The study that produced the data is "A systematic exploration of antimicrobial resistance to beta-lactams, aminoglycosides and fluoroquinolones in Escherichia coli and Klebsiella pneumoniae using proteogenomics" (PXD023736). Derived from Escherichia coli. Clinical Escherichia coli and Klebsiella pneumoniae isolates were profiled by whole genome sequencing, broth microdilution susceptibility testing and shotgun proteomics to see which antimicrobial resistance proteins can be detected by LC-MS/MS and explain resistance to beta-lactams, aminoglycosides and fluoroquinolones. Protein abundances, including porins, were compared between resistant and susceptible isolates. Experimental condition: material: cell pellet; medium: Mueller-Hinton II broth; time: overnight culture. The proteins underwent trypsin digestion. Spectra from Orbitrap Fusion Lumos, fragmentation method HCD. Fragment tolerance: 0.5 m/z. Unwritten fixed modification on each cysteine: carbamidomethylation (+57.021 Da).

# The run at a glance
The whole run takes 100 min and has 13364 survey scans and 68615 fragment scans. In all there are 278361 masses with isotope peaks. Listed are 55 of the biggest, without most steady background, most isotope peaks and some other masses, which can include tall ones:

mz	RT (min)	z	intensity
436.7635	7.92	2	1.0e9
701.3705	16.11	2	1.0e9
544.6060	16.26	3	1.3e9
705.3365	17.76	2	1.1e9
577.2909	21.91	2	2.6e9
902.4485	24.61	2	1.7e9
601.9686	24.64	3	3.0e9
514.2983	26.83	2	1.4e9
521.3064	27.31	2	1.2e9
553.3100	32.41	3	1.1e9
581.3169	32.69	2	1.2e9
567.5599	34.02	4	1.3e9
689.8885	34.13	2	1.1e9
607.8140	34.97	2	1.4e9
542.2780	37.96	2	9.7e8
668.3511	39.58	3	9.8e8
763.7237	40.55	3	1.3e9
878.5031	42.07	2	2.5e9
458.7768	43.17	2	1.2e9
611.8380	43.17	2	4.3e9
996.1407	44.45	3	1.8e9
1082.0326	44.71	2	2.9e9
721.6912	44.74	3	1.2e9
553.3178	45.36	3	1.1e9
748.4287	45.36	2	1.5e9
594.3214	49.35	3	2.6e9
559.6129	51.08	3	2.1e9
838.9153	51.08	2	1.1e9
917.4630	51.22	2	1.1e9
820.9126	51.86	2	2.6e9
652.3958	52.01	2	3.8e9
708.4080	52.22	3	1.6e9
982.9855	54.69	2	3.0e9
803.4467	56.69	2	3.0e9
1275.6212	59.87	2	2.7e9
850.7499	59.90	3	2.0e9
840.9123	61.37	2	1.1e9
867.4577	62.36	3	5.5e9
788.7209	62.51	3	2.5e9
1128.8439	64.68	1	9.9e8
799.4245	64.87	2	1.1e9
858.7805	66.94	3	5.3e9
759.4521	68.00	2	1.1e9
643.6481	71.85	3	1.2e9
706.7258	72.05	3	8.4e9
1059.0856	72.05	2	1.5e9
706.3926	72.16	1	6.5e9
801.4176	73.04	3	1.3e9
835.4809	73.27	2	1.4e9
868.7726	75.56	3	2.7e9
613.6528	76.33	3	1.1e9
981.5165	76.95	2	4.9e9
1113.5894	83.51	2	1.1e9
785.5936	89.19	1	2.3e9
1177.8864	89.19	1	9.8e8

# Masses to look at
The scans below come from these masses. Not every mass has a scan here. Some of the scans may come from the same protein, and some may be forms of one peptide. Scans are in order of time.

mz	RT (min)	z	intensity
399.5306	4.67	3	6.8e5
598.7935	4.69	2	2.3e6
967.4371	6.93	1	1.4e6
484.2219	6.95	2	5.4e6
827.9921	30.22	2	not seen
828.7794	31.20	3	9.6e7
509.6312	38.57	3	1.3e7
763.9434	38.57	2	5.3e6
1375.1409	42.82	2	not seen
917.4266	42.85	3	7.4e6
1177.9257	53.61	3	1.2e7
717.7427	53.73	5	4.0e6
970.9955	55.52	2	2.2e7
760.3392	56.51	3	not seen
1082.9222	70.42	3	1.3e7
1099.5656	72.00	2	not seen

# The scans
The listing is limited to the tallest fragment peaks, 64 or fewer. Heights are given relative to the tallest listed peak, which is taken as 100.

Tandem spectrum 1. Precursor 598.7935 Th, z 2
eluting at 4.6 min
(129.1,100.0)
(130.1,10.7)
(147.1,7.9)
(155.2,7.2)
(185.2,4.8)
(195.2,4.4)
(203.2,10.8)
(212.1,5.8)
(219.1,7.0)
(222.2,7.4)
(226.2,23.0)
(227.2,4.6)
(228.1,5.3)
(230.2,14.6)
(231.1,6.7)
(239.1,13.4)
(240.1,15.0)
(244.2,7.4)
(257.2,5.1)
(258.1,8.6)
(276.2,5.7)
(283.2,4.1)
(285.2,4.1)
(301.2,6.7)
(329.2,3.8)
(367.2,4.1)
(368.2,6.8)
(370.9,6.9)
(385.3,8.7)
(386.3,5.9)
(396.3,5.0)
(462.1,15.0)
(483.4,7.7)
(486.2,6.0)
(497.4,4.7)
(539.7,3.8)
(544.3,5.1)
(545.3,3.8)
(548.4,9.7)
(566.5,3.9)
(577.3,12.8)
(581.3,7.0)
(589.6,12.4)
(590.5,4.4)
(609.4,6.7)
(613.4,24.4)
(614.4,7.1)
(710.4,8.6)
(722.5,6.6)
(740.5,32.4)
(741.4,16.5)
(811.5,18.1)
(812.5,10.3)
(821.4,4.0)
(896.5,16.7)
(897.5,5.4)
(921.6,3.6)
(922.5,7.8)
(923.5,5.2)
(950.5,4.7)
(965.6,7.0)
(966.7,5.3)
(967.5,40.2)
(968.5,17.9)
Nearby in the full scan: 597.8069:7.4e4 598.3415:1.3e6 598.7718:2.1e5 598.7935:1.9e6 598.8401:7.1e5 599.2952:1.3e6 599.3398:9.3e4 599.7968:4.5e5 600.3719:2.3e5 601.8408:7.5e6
Best hit: TKAGETFGEEK, 99%
Protein: Phosphoenolpyruvate-protein phosphotransferase (ptsI, P08839)
Ion assignments:
y1 147.1
y2 276.2
y5 609.4
y6 710.4
y8 896.5
y9 967.5
y10^2 548.4
b2 230.2
b3 301.2
b9 921.6
y1-H2O 129.1
y2-H2O 258.1
y7-H2O 821.4
y9-NH3 950.5
b2-H2O 212.1
b3-H2O 283.2
precursor-H2O^2 589.6
y8 iso1 897.5
y9 iso1 968.5

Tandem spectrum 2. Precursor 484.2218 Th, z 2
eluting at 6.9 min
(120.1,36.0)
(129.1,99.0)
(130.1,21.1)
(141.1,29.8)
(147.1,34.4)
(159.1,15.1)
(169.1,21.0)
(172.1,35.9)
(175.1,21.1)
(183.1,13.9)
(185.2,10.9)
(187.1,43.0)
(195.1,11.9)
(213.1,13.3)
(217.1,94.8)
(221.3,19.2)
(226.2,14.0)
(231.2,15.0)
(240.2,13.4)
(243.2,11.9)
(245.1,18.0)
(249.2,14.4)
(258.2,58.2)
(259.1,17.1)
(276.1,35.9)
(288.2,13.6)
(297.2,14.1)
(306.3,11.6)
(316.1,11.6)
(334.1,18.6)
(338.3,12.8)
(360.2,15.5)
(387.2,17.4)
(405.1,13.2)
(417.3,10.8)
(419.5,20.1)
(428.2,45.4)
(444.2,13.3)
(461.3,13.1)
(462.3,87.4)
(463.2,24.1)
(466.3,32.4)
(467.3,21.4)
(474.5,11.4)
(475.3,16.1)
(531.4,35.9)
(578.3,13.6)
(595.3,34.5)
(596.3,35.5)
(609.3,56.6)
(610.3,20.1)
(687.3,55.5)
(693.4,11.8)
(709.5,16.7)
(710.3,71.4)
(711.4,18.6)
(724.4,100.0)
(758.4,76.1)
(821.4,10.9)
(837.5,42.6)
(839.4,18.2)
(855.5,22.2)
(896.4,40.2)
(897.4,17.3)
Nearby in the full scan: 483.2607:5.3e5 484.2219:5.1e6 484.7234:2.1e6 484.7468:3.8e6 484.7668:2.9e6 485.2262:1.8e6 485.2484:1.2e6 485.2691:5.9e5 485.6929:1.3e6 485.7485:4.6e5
Relative to scan 1, this peptide measures about 229.14 Da lighter. The peaks in common include that scan's y1, y2, y5, y6 and y8.
Best hit: AGETFGEEK, 99%
Protein: Phosphoenolpyruvate-protein phosphotransferase (ptsI, P08839)
Ion assignments:
y1 147.1
y2 276.1
y3 405.1
y4 462.3
y5 609.3
y6 710.3
y7 839.4
y8 896.4
b2 129.1
b3 258.2
y3-H2O 387.2
y4-H2O 444.2
b8 or y7-H2O 821.4
precursor-H2O^2 475.3
immonium F 120.1
y4 iso1 463.2
y5 iso1 610.3
y6 iso1 711.4
y8 iso1 897.4

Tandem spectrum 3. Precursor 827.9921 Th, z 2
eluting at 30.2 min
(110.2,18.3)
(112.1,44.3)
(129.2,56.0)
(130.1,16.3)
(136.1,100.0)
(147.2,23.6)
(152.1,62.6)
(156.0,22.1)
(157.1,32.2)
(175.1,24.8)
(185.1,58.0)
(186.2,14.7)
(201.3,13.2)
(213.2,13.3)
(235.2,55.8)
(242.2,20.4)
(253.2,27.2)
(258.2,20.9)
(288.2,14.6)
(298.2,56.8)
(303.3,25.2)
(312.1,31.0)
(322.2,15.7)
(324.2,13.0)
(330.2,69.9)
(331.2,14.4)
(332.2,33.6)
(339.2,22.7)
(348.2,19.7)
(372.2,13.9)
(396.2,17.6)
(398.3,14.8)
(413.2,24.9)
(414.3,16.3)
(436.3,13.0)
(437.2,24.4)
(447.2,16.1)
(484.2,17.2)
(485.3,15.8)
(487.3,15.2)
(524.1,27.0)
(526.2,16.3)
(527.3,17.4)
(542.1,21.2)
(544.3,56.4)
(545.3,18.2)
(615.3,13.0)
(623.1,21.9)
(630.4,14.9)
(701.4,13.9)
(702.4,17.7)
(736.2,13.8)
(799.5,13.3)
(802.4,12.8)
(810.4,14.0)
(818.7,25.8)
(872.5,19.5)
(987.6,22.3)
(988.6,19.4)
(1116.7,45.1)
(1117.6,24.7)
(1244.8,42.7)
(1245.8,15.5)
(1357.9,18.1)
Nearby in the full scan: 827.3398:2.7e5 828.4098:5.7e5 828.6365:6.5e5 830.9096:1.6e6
Best hit: ALLLKEDEIVIDRK, 99%
Protein: Phosphoenolpyruvate-protein phosphotransferase (ptsI, P08839)
Ion assignments:
y1 147.2
y2 303.3
y5 630.4
y7 872.5
y8 987.6
y9 1116.7
y10 1244.8
y10^2 623.1
y11 1357.9
y12^2 736.2
b2 185.1
b3 298.2
y1-H2O 129.2
a2 157.1
y9 iso1 1117.6
y10 iso1 1245.8

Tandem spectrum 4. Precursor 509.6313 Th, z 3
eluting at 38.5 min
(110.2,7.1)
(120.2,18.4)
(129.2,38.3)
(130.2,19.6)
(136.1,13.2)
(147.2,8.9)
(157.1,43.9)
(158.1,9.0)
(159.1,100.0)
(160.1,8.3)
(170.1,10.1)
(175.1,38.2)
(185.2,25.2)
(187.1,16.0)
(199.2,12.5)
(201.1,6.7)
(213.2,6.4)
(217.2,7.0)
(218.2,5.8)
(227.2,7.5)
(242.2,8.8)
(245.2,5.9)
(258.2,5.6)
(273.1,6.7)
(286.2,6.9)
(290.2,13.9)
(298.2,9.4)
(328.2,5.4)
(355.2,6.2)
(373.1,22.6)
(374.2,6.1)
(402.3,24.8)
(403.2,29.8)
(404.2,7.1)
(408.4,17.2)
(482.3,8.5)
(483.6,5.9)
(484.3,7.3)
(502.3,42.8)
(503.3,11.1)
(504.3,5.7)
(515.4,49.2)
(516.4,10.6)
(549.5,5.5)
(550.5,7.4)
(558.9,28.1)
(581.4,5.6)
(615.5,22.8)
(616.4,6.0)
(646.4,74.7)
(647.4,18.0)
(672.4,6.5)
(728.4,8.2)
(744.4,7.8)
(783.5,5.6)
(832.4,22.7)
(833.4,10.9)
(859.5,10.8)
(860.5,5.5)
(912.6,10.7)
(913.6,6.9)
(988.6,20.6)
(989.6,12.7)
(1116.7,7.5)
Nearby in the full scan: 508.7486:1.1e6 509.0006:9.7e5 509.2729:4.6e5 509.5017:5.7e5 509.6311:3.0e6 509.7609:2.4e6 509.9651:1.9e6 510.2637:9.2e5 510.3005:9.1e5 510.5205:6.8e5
Relative to scan 3, this peptide measures about 128.10 Da lighter. The peaks in common include that scan's b2 and b3. Moved by the same mass: scan 3's y2 to 175.1 (y1 here), y5 to 502.3 (y4 here), y7 to 744.4 (y6 here), y8 to 859.5 (y7 here), y9 to 988.6 (y8 here).
Best hit: ALLLKEDEIVIDR, 99%
Protein: Phosphoenolpyruvate-protein phosphotransferase (ptsI, P08839)
Ion assignments:
y1 175.1
y2 290.2
y3 403.2
y4 502.3
y6 744.4
y7 859.5
y8 988.6
y9 1116.7
y9^2 558.9
y12^2 728.4
b2 185.2
b3 298.2
b7 783.5
b8 912.6
y2-NH3 273.1
y4-H2O 484.3
y1-H2O or a2 157.1
y9^3 or y6^2 373.1
y5 or y10^2 615.5
y3 iso1 404.2
y4 iso1 503.3
y7 iso1 860.5
b8 iso1 913.6
y8 iso1 989.6

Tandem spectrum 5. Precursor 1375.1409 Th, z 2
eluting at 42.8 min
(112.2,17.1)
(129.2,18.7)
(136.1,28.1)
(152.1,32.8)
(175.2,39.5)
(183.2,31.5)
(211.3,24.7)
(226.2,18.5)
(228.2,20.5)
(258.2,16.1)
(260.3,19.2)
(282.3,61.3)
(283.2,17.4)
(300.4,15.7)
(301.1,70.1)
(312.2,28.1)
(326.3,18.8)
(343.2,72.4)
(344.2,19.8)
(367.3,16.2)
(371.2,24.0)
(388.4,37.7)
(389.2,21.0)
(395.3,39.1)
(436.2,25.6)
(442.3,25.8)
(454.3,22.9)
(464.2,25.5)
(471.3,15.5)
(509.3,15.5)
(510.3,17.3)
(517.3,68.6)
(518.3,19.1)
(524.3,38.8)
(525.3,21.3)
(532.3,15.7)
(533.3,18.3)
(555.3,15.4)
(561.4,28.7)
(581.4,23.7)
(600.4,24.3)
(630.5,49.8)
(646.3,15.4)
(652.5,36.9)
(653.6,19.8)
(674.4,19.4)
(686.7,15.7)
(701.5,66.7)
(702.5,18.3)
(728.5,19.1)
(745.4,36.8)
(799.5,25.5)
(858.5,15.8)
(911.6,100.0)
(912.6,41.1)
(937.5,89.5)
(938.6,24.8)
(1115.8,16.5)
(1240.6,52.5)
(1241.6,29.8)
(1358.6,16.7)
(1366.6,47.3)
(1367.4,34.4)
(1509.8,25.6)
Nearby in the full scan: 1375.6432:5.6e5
Best hit: RADKEGAASFYVVDTSDFGNSGNWR, 90%
Protein: Protein YdgH (ydgH, P76177)
Ion assignments:
y1 175.2
y4 532.3
y8 937.5
y11 1240.6
b2 228.2
b3 343.2
b4 471.3
b5 600.4
b7 728.5
b8 799.5
b14 1509.8
b2-NH3 211.3
b3-NH3 326.3
b4-NH3 454.3
a1 129.2
a9 858.5
precursor-H2O^2 1366.6
immonium Y 136.1
y8 iso1 938.6
y11 iso1 1241.6

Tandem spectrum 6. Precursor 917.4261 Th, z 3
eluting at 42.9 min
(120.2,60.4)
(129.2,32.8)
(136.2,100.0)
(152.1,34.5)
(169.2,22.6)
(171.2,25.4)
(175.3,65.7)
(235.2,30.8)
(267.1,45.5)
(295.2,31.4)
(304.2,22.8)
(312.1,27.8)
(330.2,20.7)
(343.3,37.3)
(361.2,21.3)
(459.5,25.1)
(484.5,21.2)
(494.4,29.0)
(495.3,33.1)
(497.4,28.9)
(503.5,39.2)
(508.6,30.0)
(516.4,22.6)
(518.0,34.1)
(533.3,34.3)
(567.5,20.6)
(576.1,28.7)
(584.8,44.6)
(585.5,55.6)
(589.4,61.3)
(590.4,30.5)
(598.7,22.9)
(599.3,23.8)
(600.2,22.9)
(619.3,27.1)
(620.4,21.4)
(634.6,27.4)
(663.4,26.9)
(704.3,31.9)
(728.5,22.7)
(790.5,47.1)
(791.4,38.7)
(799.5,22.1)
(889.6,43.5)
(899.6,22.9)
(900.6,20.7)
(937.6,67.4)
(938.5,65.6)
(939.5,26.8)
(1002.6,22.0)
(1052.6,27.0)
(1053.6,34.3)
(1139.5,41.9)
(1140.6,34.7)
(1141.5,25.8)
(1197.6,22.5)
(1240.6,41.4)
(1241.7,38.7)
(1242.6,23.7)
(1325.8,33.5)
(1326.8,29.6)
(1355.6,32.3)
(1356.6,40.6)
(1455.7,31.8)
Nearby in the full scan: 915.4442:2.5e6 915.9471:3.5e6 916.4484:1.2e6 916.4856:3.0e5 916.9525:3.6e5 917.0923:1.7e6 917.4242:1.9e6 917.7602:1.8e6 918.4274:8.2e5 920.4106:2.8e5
Best hit: RADKEGAASFYVVDTSDFGNSGNWR isolated at M+1, 60% or RADKEGAASFYVVDTSDFGNSGN(+0.98)WR, 20%
Either deamidation, or the instrument picked a heavier isotope.
Protein: Protein YdgH (ydgH, P76177), if the peptide is right
Ion assignments (best match):
y1 175.3
y2 361.2
y5 619.3
y7 790.5
y8 937.6
y9 1052.6
y10 1139.5
y11 1240.6
y12 1355.6
b7 728.5
b8 799.5
y18-H2O^2 1002.6
a1 129.2
b3 or y2-H2O 343.3
immonium F 120.2
immonium Y 136.2
y10 iso1 1140.6
y11 iso1 1241.7

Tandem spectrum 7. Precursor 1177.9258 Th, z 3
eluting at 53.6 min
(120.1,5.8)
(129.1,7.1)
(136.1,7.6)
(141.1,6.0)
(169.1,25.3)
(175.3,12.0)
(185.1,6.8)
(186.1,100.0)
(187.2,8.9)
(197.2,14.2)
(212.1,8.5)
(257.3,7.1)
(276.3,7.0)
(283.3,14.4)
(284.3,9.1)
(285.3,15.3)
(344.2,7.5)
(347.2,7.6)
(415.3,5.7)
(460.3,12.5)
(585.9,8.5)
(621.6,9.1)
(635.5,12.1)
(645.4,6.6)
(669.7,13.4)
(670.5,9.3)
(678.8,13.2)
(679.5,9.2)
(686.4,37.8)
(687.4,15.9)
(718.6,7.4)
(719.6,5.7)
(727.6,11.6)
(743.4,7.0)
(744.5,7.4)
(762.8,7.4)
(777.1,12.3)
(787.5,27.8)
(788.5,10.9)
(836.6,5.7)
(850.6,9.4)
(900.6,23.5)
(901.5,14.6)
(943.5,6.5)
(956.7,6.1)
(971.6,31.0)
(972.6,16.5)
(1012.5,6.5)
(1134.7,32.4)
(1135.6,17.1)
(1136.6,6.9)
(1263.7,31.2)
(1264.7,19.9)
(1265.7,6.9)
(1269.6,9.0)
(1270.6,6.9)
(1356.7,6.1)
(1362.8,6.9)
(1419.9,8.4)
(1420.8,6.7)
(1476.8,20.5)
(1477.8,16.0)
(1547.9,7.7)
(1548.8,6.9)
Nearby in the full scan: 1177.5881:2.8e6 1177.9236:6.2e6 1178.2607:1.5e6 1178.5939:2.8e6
Best hit: VPDDM(+15.99)AIAGFHGHDIGQVMEPRLASVLTPRER isolated at M+1, 20% or ITTPDGRASAFYYNHHSQLTSATGPDGLEIRR, 10%
Different peptides fit this precursor.
Protein: HTH-type transcriptional regulator GntR (gntR, P0ACP5), if the peptide is right
Ion assignments (best match):
y1 175.3
y3 460.3
b2 197.2
b6 645.4
b11^2 585.9
a2 169.1
immonium F 120.1

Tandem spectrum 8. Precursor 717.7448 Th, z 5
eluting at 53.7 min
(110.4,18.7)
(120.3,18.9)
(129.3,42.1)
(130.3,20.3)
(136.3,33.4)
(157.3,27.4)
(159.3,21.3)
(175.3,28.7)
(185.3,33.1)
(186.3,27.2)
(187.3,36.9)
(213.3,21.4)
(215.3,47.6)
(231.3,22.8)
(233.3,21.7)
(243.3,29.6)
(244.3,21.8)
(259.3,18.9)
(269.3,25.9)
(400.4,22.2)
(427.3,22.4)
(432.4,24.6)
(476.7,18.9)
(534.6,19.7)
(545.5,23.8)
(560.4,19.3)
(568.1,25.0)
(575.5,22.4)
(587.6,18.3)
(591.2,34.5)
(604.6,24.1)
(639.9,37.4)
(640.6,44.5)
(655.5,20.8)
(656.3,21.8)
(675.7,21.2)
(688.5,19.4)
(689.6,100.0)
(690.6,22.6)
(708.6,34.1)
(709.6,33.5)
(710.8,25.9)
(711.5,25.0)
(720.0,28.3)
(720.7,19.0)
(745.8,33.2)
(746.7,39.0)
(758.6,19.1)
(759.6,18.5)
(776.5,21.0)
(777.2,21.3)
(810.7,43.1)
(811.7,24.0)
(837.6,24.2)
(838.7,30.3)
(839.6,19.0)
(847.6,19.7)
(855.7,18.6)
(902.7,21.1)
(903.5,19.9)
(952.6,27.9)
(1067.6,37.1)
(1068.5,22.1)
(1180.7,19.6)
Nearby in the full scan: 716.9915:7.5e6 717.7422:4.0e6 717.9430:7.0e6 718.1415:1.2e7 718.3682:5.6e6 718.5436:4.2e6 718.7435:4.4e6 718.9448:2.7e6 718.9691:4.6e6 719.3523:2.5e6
Best hit: DKHMTADAAAHEVIEGQASALEELDDEYLKER, 99%
Protein: Phosphoenolpyruvate-protein phosphotransferase (ptsI, P08839)
Ion assignments:
y1 175.3
y3 432.4
y4 545.5
y5 708.6
y6 837.6
y7 952.6
y8 1067.6
y8^2 534.6
y9 1180.7
y9^2 591.2
y11^2 720.0
y12^2 776.5
y14^2 855.7
b7^2 400.4
b11^2 575.5
b12^2 639.9
b13^2 689.6
b14^2 745.8
b15^2 810.7
b16^2 838.7
y1-H2O 157.3
y10^2 or b19^3 655.5
y17^3 or a6 656.3
immonium H 110.4
immonium Y 136.3
y8 iso1 1068.5

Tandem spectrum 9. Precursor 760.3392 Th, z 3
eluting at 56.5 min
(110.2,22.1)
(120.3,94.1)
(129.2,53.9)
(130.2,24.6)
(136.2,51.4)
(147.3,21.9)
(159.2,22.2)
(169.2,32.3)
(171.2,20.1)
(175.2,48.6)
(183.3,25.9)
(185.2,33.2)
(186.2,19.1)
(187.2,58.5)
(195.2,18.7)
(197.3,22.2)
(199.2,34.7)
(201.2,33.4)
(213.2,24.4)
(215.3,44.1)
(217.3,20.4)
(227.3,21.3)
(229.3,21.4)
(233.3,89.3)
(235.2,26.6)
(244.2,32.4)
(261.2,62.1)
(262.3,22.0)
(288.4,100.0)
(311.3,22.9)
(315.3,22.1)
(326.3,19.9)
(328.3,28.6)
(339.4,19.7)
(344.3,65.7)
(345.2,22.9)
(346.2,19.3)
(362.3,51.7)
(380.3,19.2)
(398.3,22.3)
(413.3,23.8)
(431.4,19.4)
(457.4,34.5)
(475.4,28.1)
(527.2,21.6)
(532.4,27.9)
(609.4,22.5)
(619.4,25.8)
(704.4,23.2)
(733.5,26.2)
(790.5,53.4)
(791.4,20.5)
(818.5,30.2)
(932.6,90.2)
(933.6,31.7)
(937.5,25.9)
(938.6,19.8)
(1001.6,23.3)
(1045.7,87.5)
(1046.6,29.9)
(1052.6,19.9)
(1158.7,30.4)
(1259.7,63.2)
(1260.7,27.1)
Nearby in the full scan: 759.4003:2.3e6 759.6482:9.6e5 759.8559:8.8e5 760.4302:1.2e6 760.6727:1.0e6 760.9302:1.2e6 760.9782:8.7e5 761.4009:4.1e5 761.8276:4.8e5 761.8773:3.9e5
Relative to scan 5, this peptide measures about 470.27 Da lighter. Shared peaks include scan 5's y1, y4 and y8.
Best hit: EGAASFYVVDTSDFGNSGNWR, 99%
Protein: Protein YdgH (ydgH, P76177)
Ion assignments:
y1 175.2
y3 475.4
y4 532.4
y5 619.4
y6 733.5
y7 790.5
y8 937.5
y9 1052.6
y16^2 932.6
b2 187.2
y3-H2O 457.4
b2-H2O 169.2
b4-H2O 311.3
b5-H2O 398.3
immonium F 120.3
immonium Y 136.2
immonium W 159.2
y7 iso1 791.4
y8 iso1 938.6

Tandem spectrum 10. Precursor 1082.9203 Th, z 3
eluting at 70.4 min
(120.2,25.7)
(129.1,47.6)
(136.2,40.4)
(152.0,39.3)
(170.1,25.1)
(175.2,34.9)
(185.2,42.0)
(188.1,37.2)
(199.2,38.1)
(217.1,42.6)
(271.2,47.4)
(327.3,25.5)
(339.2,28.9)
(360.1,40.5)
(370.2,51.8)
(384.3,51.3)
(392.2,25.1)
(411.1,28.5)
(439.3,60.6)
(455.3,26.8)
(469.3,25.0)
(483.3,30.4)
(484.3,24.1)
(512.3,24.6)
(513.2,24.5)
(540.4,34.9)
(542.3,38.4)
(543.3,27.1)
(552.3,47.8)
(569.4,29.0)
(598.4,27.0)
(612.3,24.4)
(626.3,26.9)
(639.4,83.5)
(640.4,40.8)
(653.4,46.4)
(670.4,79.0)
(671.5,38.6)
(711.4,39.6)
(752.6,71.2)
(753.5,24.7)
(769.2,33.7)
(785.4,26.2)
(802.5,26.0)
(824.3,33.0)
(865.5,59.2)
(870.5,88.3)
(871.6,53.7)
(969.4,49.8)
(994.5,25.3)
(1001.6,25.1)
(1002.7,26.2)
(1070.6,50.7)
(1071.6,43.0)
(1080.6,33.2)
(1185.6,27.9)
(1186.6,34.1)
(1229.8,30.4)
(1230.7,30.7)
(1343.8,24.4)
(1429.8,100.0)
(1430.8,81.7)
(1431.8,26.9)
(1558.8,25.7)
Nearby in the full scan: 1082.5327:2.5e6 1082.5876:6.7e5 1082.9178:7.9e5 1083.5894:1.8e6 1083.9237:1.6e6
Best hit: VINGVVELPKDQAVLIEPFDTVTVQGFYR, 99%
Protein: Protein YdgH (ydgH, P76177)
Ion assignments:
y1 175.2
y2^2 170.1
y4 542.3
y5 670.4
y6 769.2
y7 870.5
y8 969.4
y9 1070.6
y10 1185.6
y12 1429.8
y13 1558.8
b3 327.3
b4 384.3
b5 483.3
b7 711.4
a2 185.2
a5 455.3
immonium F 120.2
immonium Y 136.2
y5 iso1 671.5
y7 iso1 871.6
y9 iso1 1071.6
y12 iso1 1430.8

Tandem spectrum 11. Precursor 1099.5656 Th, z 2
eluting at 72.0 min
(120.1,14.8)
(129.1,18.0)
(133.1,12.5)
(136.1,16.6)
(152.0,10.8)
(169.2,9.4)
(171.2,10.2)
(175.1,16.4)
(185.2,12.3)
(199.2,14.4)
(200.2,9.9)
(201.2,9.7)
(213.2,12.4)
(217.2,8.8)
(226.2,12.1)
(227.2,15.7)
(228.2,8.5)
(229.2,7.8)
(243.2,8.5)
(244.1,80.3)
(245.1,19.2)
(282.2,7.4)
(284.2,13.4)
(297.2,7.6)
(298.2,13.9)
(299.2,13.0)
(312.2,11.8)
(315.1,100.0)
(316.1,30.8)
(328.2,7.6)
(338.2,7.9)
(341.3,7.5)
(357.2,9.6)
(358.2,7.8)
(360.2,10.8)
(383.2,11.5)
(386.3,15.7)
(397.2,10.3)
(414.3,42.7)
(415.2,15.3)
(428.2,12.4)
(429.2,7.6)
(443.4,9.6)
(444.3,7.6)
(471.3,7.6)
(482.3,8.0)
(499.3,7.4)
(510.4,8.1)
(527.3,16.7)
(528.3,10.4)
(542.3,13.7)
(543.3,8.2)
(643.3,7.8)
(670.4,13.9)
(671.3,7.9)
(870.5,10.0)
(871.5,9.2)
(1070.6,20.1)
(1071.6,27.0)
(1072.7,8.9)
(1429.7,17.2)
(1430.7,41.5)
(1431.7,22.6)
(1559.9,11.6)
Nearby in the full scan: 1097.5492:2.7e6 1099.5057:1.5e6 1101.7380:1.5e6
Against scan 10, this peptide measures about 1048.62 Da lighter. Recurring here: that scan's y1, y4, y5, y7 and y9.
Best hit: DQAVLIEPFDTVTVQGFYR, 99%
Protein: Protein YdgH (ydgH, P76177)
Ion assignments:
y1 175.1
y2 338.2
y4 542.3
y5 670.4
y7 870.5
y9 1070.6
b2 244.1
b3 315.1
b4 414.3
b5 527.3
b2-H2O 226.2
b2-NH3 227.2
b3-H2O 297.2
b3-NH3 298.2
b4-NH3 397.2
b5-NH3 510.4
a4 386.3
a5 499.3
y12 or b13 1429.7
immonium F 120.1
immonium Y 136.1
b4 iso1 415.2
y5 iso1 671.3

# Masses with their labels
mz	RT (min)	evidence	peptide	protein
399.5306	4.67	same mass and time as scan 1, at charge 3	TKAGETFGEEK	ptsI
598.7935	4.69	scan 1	TKAGETFGEEK	ptsI
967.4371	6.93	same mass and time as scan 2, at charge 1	AGETFGEEK	ptsI
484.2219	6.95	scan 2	AGETFGEEK	ptsI
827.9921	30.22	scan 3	ALLLKEDEIVIDRK	ptsI
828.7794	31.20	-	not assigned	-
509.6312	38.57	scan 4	ALLLKEDEIVIDR	ptsI
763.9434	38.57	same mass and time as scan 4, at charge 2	ALLLKEDEIVIDR	ptsI
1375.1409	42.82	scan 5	RADKEGAASFYVVDTSDFGNSGNWR	ydgH
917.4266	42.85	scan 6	RADKEGAASFYVVDTSDFGNSGNWR isolated at M+1 (uncertain)	ydgH, if the peptide is right
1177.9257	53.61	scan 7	VPDDM(+15.99)AIAGFHGHDIGQVMEPRLASVLTPRER isolated at M+1 (only a guess)	gntR, if the peptide is right
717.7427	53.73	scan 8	DKHMTADAAAHEVIEGQASALEELDDEYLKER	ptsI
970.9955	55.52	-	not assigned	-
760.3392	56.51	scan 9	EGAASFYVVDTSDFGNSGNWR	ydgH
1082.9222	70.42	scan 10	VINGVVELPKDQAVLIEPFDTVTVQGFYR	ydgH
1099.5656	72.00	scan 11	DQAVLIEPFDTVTVQGFYR	ydgH

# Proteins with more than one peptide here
- Scans 1, 2, 3, 4 and 8: 5 peptides of Phosphoenolpyruvate-protein phosphotransferase (ptsI, P08839). These scans cover residues 16-29, 59-69 and 95-126 of its 575 residues.
- Scans 5, 9, 10 and 11: 4 peptides of Protein YdgH (ydgH, P76177). These scans cover residues 59-83 and 103-131 of its 314 residues. Scan 6 may belong here too.